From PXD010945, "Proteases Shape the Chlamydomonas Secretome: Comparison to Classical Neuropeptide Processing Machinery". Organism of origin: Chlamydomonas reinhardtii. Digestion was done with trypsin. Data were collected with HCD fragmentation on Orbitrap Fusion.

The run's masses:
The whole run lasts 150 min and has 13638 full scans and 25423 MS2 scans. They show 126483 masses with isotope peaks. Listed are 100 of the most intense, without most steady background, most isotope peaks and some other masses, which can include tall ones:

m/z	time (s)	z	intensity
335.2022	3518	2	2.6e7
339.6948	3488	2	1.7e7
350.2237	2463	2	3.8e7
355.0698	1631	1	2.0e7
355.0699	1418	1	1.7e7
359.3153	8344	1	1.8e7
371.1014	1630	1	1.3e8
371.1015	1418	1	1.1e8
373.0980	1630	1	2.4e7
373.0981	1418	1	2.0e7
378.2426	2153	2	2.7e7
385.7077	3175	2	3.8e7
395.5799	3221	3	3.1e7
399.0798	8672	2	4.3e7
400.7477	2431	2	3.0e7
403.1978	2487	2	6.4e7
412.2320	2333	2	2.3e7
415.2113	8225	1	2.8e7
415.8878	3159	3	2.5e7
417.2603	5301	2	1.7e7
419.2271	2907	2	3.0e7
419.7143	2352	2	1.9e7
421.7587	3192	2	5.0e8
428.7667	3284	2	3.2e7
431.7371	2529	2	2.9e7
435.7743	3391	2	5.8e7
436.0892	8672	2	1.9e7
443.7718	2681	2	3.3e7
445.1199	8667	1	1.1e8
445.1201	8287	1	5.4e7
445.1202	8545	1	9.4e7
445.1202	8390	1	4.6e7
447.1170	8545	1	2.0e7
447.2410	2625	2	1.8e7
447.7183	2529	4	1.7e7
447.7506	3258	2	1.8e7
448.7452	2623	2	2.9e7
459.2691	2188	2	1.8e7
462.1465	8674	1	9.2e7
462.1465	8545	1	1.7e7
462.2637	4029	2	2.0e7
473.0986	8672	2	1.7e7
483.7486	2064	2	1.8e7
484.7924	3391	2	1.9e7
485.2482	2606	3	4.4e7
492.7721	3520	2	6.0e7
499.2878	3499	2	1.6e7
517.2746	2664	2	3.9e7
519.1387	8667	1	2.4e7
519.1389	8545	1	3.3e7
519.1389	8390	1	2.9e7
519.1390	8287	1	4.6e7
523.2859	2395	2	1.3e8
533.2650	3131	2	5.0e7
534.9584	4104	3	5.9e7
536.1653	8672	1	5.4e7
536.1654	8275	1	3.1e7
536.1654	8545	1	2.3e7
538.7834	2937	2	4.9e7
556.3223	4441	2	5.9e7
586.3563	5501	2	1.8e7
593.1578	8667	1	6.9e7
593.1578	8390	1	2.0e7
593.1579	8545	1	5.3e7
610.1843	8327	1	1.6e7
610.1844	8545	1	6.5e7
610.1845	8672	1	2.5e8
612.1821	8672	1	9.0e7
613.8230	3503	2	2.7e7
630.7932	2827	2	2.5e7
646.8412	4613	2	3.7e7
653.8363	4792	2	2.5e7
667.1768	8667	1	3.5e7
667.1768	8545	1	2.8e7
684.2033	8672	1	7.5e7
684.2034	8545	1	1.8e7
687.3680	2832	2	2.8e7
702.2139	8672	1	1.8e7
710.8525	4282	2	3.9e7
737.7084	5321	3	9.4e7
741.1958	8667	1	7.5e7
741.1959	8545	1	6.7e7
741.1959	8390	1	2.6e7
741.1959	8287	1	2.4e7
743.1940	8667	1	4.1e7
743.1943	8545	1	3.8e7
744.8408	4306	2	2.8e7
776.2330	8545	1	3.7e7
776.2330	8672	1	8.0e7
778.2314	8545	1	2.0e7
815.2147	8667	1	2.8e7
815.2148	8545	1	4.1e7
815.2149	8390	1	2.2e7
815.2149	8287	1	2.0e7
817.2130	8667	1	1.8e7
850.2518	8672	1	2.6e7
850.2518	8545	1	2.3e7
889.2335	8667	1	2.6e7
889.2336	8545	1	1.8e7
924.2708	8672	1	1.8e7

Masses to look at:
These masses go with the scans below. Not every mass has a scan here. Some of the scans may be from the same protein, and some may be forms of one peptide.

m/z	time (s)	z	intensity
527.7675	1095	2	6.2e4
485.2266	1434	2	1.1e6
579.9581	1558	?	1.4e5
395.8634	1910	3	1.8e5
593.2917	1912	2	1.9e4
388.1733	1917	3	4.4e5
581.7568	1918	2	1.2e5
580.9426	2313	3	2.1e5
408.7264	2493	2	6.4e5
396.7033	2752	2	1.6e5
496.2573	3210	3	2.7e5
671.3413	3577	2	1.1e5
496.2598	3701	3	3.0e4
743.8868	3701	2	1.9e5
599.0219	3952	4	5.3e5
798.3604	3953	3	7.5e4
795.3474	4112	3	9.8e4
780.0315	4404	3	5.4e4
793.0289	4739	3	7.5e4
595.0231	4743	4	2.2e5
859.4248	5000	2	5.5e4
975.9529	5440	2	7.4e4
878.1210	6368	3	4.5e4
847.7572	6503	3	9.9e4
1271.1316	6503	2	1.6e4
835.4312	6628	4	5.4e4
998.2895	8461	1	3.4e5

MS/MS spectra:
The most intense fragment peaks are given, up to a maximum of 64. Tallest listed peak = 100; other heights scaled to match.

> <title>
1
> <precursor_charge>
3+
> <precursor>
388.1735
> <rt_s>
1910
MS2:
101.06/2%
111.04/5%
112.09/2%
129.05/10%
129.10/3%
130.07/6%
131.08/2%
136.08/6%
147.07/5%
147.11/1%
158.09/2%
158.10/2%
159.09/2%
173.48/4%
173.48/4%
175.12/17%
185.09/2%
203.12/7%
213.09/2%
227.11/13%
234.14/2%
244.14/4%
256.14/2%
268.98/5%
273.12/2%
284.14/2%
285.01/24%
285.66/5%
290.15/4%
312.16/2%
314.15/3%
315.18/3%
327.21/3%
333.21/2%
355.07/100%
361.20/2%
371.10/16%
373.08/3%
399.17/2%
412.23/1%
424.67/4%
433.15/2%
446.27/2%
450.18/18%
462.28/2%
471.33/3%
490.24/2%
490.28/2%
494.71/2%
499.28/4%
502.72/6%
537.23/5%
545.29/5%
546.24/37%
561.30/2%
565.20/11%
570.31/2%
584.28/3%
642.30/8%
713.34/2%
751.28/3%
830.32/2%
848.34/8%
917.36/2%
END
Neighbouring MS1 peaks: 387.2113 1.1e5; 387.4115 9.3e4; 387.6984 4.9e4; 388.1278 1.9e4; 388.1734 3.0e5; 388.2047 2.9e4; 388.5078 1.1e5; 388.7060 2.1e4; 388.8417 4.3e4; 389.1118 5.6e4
Peptide candidates: {"ASRPWDC[Carbamidomethyl]DR": 0.99}
Labelled peaks: 112.09 imm. R-NH3; 131.08 a2; 158.09 b3 2+; 159.09 imm. W; 175.12 y1; 273.12 y2-NH3; 290.15 y2; 315.18 b3; 399.17 int(PWD); 412.23 b4; 424.67 y6 2+; 433.15 y3-NH3; 450.18 y3; 502.72 y7 2+; 537.23 y8-H2O 2+; 546.24 y8 2+; 565.20 y4; 713.34 b6; 751.28 y5; 830.32 y6-H2O; 848.34 y6

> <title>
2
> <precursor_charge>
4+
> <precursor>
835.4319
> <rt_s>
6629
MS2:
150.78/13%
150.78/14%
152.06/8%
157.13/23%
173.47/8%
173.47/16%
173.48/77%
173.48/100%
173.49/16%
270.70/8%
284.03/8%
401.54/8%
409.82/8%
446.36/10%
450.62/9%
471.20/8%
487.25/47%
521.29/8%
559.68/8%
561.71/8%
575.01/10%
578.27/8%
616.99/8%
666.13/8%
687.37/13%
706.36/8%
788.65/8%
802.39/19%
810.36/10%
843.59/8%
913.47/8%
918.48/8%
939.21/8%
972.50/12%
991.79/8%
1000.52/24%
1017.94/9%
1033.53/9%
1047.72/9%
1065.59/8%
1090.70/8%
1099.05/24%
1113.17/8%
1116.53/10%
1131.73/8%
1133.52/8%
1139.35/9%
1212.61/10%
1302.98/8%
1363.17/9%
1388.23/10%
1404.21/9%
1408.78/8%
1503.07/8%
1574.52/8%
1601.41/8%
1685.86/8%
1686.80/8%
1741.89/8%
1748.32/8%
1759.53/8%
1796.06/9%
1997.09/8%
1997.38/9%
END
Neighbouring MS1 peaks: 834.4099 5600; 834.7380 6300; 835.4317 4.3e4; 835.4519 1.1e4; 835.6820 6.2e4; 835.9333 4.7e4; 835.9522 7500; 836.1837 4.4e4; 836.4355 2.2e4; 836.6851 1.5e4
Peptide candidates: {"AIETGWLHPTLNQHNLIEEVAGIDTVPNEK": 0.90}
Labelled peaks: 157.13 a2; 487.25 y4; 687.37 y6; 802.39 y7; 913.47 b16 2+; 918.48 b25 3+; 972.50 y9; 1099.05 b19 2+; 1212.61 b22 2+

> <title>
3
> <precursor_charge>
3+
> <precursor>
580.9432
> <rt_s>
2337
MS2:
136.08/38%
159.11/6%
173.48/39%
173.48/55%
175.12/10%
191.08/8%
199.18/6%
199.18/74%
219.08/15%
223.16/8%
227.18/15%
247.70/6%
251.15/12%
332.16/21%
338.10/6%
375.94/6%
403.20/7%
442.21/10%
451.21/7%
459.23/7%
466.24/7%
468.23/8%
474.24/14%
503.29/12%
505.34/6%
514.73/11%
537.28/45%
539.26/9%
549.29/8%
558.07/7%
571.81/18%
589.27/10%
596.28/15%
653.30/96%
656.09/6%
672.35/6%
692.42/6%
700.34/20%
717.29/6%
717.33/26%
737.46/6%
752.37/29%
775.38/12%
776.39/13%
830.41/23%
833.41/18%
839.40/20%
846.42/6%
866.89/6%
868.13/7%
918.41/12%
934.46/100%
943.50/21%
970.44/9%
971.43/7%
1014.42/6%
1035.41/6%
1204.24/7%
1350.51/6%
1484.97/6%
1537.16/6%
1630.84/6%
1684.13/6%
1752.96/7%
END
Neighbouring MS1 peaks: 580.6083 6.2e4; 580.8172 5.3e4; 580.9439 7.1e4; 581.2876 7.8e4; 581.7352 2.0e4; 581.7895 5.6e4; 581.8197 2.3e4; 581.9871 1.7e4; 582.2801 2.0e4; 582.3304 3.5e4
Peptide candidates: unidentified
Seems to contain ions of: M[Oxidation]ALLQDANNR (2+), giving 175.12 y1; 219.08 b2; 332.16 b3; 403.20 y3; 474.24 y4; 589.27 y5; 717.33 y6; 830.41 y7; 943.50 y8

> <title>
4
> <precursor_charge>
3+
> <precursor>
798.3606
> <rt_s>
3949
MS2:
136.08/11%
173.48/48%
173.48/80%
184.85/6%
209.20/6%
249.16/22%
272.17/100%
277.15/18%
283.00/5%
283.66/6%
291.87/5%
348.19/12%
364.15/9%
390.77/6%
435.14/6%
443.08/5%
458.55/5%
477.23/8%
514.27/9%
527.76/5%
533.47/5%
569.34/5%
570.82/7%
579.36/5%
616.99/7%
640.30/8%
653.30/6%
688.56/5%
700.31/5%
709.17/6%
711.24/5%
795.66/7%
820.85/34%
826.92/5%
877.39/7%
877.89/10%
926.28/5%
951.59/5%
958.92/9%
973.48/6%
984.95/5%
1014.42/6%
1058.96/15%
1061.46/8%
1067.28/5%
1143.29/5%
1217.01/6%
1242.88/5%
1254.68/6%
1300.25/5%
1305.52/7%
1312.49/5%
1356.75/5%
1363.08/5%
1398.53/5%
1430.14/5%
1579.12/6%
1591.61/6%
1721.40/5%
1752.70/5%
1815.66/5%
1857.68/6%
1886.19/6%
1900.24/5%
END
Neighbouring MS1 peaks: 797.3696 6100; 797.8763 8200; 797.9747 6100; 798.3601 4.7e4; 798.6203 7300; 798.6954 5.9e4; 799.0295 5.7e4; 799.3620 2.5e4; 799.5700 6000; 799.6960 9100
Peptide candidates: {"IYAEYLGGAVTC[Carbamidomethyl]DAHHM[Oxidation]TDPR": 0.90}
Labelled peaks: 136.08 imm. Y; 249.16 a2; 272.17 y2; 277.15 b2; 348.19 b3; 364.15 int(YAE); 477.23 b4; 640.30 b5; 820.85 y15 2+; 877.39 y16 2+; 877.89 y16 2+ M+1; 958.92 y17 2+; 1058.96 y19 2+; 1061.46 b19 2+

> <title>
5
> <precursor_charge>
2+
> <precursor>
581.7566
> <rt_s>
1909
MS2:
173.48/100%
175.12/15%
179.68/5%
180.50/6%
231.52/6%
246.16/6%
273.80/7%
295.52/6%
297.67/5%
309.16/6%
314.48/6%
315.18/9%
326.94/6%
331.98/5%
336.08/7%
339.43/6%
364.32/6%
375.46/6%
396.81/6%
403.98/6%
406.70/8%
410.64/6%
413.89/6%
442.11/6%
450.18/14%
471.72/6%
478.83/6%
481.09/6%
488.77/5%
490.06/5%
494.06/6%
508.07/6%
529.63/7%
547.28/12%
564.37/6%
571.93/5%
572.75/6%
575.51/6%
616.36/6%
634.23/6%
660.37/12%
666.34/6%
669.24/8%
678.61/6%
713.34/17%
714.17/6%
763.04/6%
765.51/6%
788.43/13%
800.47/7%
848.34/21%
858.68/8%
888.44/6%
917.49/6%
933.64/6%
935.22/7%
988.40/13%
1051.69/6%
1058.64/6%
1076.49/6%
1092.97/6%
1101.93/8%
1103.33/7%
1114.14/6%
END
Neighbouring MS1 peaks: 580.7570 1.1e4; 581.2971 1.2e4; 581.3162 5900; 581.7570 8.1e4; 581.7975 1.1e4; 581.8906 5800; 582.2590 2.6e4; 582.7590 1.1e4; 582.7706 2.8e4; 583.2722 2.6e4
The same neutral mass as scan 1, at another charge and at about the same time. Shared peaks include that scan's b3, b6, y1, y3 and y6.
Peptide candidates: {"ASRPWDC[Carbamidomethyl]DR": 0.85}
Labelled peaks: 175.12 y1; 315.18 b3; 450.18 y3; 572.75 p-H2O 2+; 713.34 b6; 848.34 y6; 988.40 b8

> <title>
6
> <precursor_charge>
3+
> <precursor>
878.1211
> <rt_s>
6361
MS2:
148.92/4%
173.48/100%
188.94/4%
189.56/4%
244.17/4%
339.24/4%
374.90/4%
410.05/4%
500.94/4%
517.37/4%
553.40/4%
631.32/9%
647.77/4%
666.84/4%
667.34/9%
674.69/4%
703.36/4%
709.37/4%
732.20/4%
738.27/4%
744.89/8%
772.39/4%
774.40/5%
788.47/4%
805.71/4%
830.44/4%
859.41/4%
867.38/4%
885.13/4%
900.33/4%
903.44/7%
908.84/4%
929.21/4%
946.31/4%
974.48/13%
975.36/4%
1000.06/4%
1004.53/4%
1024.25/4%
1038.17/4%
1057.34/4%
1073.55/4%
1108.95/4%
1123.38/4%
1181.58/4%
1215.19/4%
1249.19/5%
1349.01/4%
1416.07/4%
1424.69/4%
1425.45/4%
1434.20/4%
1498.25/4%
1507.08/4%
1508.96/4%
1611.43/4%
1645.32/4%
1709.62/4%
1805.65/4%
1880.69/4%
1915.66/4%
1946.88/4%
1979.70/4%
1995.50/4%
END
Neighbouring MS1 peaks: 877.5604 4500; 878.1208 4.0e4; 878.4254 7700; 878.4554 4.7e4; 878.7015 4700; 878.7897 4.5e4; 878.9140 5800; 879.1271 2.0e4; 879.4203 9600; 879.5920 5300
Peptide candidates: {"LNPEAGPLKPEEAAAAVAEAEADVAAK": 0.90}
Labelled peaks: 703.36 y7; 709.37 b14 2+; 744.89 b15 2+; 774.40 y8; 903.44 y9; 974.48 y10; 1073.55 y11

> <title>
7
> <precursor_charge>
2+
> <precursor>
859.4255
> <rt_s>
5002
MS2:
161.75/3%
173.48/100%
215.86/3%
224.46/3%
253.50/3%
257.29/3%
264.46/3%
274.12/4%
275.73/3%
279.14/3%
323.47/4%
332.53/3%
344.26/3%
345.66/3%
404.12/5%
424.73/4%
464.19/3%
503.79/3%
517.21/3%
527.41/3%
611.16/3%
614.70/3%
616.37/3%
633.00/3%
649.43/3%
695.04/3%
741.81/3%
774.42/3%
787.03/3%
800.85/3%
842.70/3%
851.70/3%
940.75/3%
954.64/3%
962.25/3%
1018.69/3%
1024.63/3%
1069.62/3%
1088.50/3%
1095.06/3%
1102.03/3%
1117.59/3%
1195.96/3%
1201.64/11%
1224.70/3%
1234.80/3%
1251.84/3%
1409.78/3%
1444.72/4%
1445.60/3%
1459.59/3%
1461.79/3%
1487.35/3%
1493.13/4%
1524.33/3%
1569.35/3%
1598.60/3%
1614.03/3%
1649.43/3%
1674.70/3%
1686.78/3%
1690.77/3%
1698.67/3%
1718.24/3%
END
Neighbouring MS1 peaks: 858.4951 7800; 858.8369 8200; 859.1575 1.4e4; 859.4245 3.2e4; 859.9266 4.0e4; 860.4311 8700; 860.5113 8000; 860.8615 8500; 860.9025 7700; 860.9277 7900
Peptide candidates: unassigned

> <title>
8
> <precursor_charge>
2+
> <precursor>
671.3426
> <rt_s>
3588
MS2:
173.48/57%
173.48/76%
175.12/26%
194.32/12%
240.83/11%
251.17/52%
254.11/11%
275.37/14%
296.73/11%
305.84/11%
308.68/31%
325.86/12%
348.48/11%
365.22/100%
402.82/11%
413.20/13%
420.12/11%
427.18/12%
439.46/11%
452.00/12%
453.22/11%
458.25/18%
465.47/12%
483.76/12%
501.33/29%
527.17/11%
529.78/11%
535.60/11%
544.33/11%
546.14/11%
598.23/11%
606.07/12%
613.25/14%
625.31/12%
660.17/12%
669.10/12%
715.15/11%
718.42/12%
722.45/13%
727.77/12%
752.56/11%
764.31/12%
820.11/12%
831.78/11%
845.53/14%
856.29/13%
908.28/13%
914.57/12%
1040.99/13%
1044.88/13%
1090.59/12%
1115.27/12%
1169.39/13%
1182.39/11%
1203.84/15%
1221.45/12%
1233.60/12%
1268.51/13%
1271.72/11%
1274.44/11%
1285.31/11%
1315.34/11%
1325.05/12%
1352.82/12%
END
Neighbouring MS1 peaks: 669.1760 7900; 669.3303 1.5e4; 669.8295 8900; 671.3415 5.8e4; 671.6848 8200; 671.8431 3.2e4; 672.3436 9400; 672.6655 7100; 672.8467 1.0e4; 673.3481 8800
Peptide candidates: no peptide assigned

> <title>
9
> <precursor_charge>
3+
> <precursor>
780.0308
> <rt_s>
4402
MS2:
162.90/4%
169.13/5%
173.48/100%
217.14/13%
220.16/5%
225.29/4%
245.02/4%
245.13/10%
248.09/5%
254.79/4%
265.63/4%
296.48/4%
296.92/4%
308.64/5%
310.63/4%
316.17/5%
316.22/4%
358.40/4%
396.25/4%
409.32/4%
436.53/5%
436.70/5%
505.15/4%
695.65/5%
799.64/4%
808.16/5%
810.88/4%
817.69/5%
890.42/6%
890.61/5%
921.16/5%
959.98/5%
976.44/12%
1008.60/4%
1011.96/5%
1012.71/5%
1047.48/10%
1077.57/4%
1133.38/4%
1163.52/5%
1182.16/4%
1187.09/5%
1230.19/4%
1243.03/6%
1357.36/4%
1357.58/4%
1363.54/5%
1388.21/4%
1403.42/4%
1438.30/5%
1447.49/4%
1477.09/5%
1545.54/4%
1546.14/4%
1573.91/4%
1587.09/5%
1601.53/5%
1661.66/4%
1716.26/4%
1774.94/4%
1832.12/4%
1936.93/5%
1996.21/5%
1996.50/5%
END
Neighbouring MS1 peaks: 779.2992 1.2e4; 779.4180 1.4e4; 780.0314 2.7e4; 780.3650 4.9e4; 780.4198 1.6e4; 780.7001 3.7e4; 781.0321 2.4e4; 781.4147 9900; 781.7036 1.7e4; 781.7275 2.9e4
Peptide candidates: {"IMAAGN[Deamidated]GQYGVLGDGVDHSYNAK": 0.55}
Labelled peaks: 217.14 a2; 245.13 b2; 316.17 b3; 890.42 y17 2+; 976.44 y19 2+; 1011.96 y20 2+; 1047.48 y21 2+

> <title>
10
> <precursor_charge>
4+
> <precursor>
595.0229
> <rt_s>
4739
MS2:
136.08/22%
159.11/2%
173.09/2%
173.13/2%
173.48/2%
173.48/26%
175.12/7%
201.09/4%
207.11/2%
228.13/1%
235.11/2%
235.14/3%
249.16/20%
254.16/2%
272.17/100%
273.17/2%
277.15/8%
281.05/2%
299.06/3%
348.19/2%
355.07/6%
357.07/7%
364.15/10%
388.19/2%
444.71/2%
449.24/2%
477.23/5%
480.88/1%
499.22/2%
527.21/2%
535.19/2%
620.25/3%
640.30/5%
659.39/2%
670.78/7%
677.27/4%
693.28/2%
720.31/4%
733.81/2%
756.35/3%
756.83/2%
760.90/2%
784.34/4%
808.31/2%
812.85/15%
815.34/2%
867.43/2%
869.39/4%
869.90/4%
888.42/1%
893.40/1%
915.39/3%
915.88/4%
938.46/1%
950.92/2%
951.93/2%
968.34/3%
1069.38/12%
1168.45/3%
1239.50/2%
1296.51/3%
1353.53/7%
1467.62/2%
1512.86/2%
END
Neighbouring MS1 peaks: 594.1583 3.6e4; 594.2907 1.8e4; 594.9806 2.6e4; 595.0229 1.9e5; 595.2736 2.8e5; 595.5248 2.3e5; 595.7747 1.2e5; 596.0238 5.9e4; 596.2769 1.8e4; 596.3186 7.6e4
Compared with scan 4, the neutral mass is about 16.00 Da lighter. Recurring here: that scan's b2, b3, b4, b5 and y2. Shifted by that mass, divided by the ion's charge: scan 4's y15 2+ to 812.85, y16 2+ to 869.39, y17 2+ to 950.92.
Peptide candidates: {"IYAEYLGGAVTC[Carbamidomethyl]DAHHMTDPR": 0.99}
Labelled peaks: 136.08 imm. Y; 173.09 int(AE-CO); 175.12 y1; 201.09 int(AE); 207.11 int(YA-CO); 228.13 int(LGG); 235.11 int(YA); 249.16 a2; 254.16 y2-H2O; 272.17 y2; 277.15 b2; 348.19 b3; 364.15 int(YAE); 449.24 a4; 477.23 b4; 527.21 int(YAEY); 620.25 y10 2+; 640.30 b5; 670.78 y11 2+; 720.31 y12 2+; 756.35 y6; 784.34 y14 2+; 812.85 y15 2+; 867.43 b8; 869.39 y16 2+; 869.90 y16 2+ M+1; 893.40 y7; 938.46 b9; 950.92 y17 2+; 1239.50 y10

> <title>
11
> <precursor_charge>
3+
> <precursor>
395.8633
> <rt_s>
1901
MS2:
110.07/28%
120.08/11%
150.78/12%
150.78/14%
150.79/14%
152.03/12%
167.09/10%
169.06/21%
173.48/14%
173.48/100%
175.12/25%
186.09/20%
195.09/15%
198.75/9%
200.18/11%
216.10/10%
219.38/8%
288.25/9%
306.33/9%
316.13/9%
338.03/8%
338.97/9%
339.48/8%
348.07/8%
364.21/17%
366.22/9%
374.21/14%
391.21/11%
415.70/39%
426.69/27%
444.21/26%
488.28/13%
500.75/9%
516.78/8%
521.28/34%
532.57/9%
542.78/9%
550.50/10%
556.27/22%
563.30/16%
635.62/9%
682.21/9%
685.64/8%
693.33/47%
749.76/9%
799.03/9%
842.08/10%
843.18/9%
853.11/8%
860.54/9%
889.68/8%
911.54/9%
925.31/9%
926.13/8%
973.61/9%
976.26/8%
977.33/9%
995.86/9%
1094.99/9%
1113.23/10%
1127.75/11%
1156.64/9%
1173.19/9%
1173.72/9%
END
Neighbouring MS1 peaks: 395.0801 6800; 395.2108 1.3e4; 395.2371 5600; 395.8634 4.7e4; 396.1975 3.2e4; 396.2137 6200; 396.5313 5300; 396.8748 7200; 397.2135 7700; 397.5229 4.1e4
Peptide candidates: {"GQLGHGDFAQR": 0.99}
Labelled peaks: 110.07 imm. H; 120.08 imm. F; 169.06 b2-NH3; 175.12 y1; 186.09 b2; 374.21 y3; 415.70 y7 2+; 444.21 y8 2+; 500.75 y9 2+; 521.28 y4; 556.27 y10-NH3 2+; 693.33 y6

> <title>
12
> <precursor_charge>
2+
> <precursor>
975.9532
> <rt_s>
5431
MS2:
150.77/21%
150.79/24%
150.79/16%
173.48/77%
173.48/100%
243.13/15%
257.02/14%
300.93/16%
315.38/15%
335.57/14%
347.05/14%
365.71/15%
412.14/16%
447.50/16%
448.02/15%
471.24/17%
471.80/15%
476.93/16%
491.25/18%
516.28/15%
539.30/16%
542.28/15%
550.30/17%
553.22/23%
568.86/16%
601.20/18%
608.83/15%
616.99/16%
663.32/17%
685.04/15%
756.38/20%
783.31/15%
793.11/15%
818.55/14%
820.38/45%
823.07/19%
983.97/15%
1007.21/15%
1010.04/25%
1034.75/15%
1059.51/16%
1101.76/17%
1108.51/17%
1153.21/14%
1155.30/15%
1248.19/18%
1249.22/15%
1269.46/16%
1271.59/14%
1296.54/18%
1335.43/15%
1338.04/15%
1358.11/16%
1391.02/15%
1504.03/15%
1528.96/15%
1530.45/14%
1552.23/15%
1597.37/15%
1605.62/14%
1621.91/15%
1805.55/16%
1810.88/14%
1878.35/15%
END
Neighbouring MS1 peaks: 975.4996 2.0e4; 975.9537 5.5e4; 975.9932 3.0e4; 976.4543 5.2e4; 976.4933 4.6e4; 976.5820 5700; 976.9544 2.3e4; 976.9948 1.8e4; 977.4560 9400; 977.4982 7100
Peptide candidates: {"LEIDLAEAEM[Oxidation]PGLM[Oxidation]AC[Carbamidomethyl]R": 0.90}
Labelled peaks: 243.13 b2; 471.24 b4; 553.22 y4; 756.38 y7-CH4SO; 820.38 y7; 1296.54 y11

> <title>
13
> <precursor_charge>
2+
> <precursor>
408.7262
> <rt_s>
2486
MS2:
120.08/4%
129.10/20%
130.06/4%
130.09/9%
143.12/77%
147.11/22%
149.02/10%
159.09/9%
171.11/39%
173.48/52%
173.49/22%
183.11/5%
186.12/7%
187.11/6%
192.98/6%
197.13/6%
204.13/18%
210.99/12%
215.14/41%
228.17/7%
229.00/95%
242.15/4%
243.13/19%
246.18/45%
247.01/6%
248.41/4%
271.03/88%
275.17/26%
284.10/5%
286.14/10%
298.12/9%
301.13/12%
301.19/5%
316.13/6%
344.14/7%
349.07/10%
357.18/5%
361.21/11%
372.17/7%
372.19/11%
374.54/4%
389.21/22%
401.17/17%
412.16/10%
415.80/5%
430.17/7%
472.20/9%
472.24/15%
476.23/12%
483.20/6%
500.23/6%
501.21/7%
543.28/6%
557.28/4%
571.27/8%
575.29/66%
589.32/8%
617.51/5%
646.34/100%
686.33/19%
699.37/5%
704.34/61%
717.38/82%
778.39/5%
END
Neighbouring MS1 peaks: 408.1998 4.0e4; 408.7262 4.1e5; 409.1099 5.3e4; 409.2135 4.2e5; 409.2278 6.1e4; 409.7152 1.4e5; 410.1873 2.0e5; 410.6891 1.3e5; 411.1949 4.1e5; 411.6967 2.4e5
Peptide candidates: {"VAGLDDVK": 0.99}
Labelled peaks: 129.10 y1-H2O; 130.09 y1-NH3; 143.12 a2; 147.11 y1; 171.11 b2; 228.17 y2-H2O; 242.15 int(AGL); 246.18 y2; 286.14 int(GLD); 344.14 int(LDD); 357.18 int(AGLD); 361.21 y3; 401.17 int(GLDD); 476.23 y4; 543.28 a6; 571.27 b6; 589.32 y5; 646.34 y6; 699.37 y7-H2O; 717.38 y7
Another precursor seems to contribute: IEWNAGK (2+), giving 204.13 y2; 243.13 b2; 275.17 y3; 389.21 y4; 575.29 y5; 704.34 y6

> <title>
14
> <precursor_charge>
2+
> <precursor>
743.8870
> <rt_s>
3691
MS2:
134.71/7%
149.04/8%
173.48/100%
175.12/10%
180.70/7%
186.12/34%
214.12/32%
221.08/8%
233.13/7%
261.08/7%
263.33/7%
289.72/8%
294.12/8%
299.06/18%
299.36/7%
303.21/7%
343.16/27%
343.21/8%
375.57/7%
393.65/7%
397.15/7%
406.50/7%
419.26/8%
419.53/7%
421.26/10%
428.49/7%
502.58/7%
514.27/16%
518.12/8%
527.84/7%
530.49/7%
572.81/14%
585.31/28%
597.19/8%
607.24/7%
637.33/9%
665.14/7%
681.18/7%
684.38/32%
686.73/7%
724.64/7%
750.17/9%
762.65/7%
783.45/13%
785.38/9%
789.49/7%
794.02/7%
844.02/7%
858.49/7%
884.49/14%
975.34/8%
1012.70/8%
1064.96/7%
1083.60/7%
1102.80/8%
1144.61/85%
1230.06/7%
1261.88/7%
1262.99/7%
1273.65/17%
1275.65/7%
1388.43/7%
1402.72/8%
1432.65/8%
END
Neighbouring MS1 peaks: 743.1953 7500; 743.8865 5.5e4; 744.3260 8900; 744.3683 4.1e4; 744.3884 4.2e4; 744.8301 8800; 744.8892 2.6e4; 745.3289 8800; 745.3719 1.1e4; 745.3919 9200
Peptide candidates: {"NVEPYTVVAGNPAR": 0.99}
Labelled peaks: 175.12 y1; 186.12 a2; 214.12 b2; 343.16 b3; 343.21 y3; 514.27 y5; 572.81 y11 2+; 585.31 y6; 637.33 y12 2+; 684.38 y7; 783.45 y8; 785.38 b7-H2O; 884.49 y9; 1144.61 y11; 1273.65 y12

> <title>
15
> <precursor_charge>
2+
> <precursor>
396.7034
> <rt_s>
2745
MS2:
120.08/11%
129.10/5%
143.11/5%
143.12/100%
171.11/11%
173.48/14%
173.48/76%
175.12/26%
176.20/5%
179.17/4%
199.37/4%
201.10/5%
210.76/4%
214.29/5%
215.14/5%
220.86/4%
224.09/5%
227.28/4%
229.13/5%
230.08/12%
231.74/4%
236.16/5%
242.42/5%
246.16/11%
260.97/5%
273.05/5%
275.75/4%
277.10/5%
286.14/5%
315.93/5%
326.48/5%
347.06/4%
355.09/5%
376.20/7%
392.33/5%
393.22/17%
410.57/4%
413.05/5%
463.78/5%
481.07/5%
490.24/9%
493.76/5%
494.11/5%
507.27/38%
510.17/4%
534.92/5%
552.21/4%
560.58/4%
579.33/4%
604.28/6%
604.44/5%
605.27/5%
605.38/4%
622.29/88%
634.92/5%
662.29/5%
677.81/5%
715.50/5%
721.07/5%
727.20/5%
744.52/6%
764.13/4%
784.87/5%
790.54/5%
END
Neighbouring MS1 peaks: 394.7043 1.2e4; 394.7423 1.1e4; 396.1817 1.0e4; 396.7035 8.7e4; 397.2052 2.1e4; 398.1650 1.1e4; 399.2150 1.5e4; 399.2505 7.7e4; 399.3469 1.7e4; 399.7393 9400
Peptide candidates: {"GLDNFAR": 0.99}
Labelled peaks: 120.08 imm. F; 143.12 a2; 171.11 b2; 175.12 y1; 229.13 y2-NH3; 230.08 int(DN); 246.16 y2; 286.14 b3; 376.20 y3-NH3; 393.22 y3; 490.24 y4-NH3; 507.27 y4; 604.28 y5-H2O; 605.27 y5-NH3; 622.29 y5

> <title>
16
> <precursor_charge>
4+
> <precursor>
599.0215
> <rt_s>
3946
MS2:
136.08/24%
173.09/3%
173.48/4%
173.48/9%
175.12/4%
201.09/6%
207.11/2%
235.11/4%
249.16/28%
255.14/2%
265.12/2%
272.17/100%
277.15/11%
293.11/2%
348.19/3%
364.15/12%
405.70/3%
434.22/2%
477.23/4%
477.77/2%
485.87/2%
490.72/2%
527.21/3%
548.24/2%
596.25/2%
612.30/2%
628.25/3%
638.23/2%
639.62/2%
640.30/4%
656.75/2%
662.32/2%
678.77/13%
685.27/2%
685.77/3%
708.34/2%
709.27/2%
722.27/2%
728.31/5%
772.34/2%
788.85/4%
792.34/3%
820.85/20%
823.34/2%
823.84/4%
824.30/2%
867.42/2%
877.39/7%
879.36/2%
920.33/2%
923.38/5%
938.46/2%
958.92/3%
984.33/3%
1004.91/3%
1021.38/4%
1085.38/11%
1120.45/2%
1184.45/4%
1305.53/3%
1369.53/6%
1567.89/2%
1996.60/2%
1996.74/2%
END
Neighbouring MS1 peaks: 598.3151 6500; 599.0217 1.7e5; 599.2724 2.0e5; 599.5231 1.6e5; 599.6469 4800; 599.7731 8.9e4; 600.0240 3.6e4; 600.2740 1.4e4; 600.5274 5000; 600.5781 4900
Same neutral mass as scan 4, in a different charge state and at about the same time. The peaks in common include scan 4's b2, b3, b4, b5, y2, y15 2+, y16 2+ and y17 2+.
Peptide candidates: {"IYAEYLGGAVTC[Carbamidomethyl]DAHHM[Oxidation]TDPR": 0.99}
Labelled peaks: 136.08 imm. Y; 173.09 int(AE-CO); 175.12 y1; 201.09 int(AE); 207.11 int(YA-CO); 235.11 int(YA); 249.16 a2; 255.14 y2-NH3; 265.12 int(EY-CO); 272.17 y2; 277.15 b2; 293.11 int(EY); 348.19 b3; 364.15 int(YAE); 477.23 b4; 485.87 y12 3+; 490.72 y8 2+; 527.21 int(YAEY); 548.24 y9 2+; 596.25 y10-CH4SO 2+; 612.30 a5; 628.25 y10 2+; 639.62 y17 3+; 640.30 b5; 678.77 y11 2+; 708.34 y6-CH4SO; 728.31 y12 2+; 772.34 y6; 788.85 y15-CH4SO 2+; 792.34 y14 2+; 820.85 y15 2+; 867.42 b8; 877.39 y16 2+; 938.46 b9; 958.92 y17 2+

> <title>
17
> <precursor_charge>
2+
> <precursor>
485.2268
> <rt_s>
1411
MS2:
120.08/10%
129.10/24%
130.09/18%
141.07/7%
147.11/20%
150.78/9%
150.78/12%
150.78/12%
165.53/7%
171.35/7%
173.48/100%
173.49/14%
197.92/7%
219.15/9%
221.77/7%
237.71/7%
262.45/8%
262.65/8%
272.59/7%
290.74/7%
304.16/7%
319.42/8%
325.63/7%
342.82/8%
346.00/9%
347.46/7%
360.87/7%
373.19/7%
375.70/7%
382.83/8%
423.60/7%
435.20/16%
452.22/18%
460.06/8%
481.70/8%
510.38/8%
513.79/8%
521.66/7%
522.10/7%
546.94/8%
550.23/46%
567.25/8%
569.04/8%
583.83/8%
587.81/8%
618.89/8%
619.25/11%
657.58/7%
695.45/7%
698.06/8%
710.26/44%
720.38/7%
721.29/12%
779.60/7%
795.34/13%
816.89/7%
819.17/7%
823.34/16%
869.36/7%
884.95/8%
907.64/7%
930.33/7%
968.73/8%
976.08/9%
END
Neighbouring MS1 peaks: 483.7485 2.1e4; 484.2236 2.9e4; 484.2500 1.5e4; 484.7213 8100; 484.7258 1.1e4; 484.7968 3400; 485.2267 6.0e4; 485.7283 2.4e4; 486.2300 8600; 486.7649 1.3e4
Peptide candidates: {"RYDDC[Carbamidomethyl]LK": 0.90}
Labelled peaks: 129.10 y1-H2O; 130.09 y1-NH3; 147.11 y1; 435.20 b3; 550.23 b4; 710.26 b5; 795.34 a6; 823.34 b6

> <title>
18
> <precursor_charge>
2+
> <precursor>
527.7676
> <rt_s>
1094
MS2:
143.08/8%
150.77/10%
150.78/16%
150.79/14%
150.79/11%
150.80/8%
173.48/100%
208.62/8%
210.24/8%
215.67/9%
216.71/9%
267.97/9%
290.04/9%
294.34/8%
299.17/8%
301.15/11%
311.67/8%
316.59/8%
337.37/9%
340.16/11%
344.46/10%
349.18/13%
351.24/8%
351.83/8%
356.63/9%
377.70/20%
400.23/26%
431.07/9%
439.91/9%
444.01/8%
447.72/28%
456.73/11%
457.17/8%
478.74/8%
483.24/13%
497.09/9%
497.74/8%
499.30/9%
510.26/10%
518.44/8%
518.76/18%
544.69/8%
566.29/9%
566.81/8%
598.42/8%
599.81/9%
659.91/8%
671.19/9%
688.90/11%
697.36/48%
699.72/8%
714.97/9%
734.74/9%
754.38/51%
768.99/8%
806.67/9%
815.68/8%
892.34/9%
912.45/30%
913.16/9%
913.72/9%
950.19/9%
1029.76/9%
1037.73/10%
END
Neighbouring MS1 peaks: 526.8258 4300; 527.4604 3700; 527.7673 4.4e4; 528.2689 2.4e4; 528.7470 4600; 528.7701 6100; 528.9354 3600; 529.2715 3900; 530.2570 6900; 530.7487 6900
Peptide candidates: {"AAGTGPAEAGPR": 0.90}
Labelled peaks: 143.08 b2; 301.15 b4; 340.16 b5-H2O; 349.18 y7 2+; 377.70 y8 2+; 400.23 y4; 447.72 y10-H2O 2+; 456.73 y10 2+; 483.24 y11-H2O 2+; 518.76 p-H2O 2+; 697.36 y7; 754.38 y8; 912.45 y10

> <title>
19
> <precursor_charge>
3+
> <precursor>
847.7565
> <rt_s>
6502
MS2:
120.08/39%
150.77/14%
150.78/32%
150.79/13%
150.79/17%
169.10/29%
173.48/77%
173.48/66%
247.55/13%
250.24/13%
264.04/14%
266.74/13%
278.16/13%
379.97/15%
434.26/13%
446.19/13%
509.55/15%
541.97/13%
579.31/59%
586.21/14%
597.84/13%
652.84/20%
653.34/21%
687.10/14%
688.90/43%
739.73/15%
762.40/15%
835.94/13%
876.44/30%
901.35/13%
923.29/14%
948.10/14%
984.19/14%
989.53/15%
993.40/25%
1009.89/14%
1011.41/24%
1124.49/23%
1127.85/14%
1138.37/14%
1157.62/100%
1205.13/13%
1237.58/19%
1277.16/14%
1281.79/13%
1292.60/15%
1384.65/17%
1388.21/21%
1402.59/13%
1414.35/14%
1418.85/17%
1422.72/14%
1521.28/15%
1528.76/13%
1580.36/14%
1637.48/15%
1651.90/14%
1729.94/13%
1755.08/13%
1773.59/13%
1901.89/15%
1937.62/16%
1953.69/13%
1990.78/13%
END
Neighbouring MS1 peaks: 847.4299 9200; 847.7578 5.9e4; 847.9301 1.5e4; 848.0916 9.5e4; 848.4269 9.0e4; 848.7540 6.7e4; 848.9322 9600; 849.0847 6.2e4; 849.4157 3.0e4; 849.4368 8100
Peptide candidates: {"LYEM[Oxidation]QAN[Deamidated]GSLLFPAINVNDSVTK": 0.85}
Labelled peaks: 120.08 imm. F; 434.26 y4; 579.31 y11 2+; 652.84 y12 2+; 653.34 y12 2+ M+1; 762.40 y7; 876.44 y8; 989.53 y9; 993.40 b9-H2O; 1011.41 b9; 1124.49 b10; 1157.62 y11; 1237.58 b11; 1384.65 b12

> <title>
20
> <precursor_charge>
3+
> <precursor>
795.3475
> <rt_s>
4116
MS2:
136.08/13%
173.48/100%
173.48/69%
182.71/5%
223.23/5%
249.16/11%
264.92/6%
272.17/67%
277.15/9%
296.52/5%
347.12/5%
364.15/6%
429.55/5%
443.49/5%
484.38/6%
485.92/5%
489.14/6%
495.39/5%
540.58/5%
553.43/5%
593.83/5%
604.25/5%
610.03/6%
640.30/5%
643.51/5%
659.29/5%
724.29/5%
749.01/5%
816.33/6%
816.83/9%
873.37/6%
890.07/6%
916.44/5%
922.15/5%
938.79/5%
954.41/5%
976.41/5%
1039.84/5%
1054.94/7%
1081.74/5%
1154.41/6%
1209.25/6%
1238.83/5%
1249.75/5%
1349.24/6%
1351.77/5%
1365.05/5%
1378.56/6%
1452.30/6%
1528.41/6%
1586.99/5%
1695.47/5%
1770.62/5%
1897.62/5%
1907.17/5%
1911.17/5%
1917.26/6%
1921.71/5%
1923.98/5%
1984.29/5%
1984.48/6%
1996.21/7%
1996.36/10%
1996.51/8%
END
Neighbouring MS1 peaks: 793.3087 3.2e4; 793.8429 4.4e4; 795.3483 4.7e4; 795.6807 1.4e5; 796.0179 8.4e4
Peptide candidates: {"IYAEYLGGAVTC[Trioxidation]DAHHM[Oxidation]TDPR": 0.30}
Labelled peaks: 136.08 imm. Y; 249.16 a2; 272.17 y2; 277.15 b2; 640.30 b5; 816.33 y15 2+; 816.83 y15 2+ M+1; 916.44 y8-CH4SO; 954.41 y17 2+

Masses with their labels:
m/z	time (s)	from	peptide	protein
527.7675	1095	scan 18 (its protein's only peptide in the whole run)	AAGTGPAEAGPR	Geranylgeranyl transferase type-2 subunit beta (A8HNP3) (rests on one peptide)
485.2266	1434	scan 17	RYDDC[Carbamidomethyl]LK	3-oxoacyl-[acyl-carrier-protein] synthase (A0A2K3D7U3)
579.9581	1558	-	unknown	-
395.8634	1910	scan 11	GQLGHGDFAQR	Regulator of chromosome condensation (A8JEA7)
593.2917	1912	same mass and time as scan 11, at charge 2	GQLGHGDFAQR	Regulator of chromosome condensation (A8JEA7)
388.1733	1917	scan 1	ASRPWDC[Carbamidomethyl]DR	3-oxoacyl-[acyl-carrier-protein] synthase (A0A2K3D7U3)
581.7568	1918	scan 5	ASRPWDC[Carbamidomethyl]DR	3-oxoacyl-[acyl-carrier-protein] synthase (A0A2K3D7U3)
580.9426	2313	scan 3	unknown	-
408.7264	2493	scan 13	VAGLDDVK	Regulator of chromosome condensation (A8JEA7)
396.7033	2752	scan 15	GLDNFAR	Uncharacterized protein (A0A2K3D4M6)
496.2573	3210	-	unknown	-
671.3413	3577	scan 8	unknown	-
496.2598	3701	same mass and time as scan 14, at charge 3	NVEPYTVVAGNPAR	Maltose O-acetyltransferase (A0A2K3DBE2)
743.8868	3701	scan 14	NVEPYTVVAGNPAR	Maltose O-acetyltransferase (A0A2K3DBE2)
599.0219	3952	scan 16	IYAEYLGGAVTC[Carbamidomethyl]DAHHM[Oxidation]TDPR	3-oxoacyl-[acyl-carrier-protein] synthase (A0A2K3D7U3)
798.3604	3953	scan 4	IYAEYLGGAVTC[Carbamidomethyl]DAHHM[Oxidation]TDPR	3-oxoacyl-[acyl-carrier-protein] synthase (A0A2K3D7U3)
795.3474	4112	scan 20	IYAEYLGGAVTC[Trioxidation]DAHHM[Oxidation]TDPR (only a guess)	3-oxoacyl-[acyl-carrier-protein] synthase (A0A2K3D7U3), if the peptide is right
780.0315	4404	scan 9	IMAAGN[Deamidated]GQYGVLGDGVDHSYNAK (uncertain)	Regulator of chromosome condensation (A8JEA7), if the peptide is right
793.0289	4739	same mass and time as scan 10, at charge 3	IYAEYLGGAVTC[Carbamidomethyl]DAHHMTDPR	3-oxoacyl-[acyl-carrier-protein] synthase (A0A2K3D7U3)
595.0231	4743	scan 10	IYAEYLGGAVTC[Carbamidomethyl]DAHHMTDPR	3-oxoacyl-[acyl-carrier-protein] synthase (A0A2K3D7U3)
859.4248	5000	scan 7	unknown	-
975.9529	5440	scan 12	LEIDLAEAEM[Oxidation]PGLM[Oxidation]AC[Carbamidomethyl]R	Adenosylhomocysteinase (A8IXE0)
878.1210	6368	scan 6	LNPEAGPLKPEEAAAAVAEAEADVAAK	Maltose O-acetyltransferase (A0A2K3DBE2)
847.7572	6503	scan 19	LYEM[Oxidation]QAN[Deamidated]GSLLFPAINVNDSVTK	Adenosylhomocysteinase (A8IXE0)
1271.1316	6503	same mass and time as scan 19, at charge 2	LYEM[Oxidation]QAN[Deamidated]GSLLFPAINVNDSVTK	Adenosylhomocysteinase (A8IXE0)
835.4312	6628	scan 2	AIETGWLHPTLNQHNLIEEVAGIDTVPNEK	3-oxoacyl-[acyl-carrier-protein] synthase (A0A2K3D7U3)
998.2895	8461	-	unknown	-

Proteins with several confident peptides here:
- Scans 1, 2, 4, 5, 10, 16 and 17: 4 peptides of 3-oxoacyl-[acyl-carrier-protein] synthase (CHLRE_11g467723v5, A0A2K3D7U3). These scans cover residues 103-109, 259-267, 294-314 and 396-425 of its 454 residues. Scan 20 may belong here too.
- Scans 6 and 14: 2 peptides of Maltose O-acetyltransferase (CHLRE_10g454150v5, A0A2K3DBE2). These scans cover residues 114-127 and 132-158 of its 169 residues.
- Scans 11 and 13: 2 peptides of Regulator of chromosome condensation (CHLRE_17g742200v5, A8JEA7). These scans cover residues 92-102 and 231-238 of its 463 residues. Scan 9 may belong here too.
- Scans 12 and 19: 2 peptides of Adenosylhomocysteinase (CHLRE_03g204250v5, A8IXE0). These scans cover residues 26-42 and 212-234 of its 483 residues.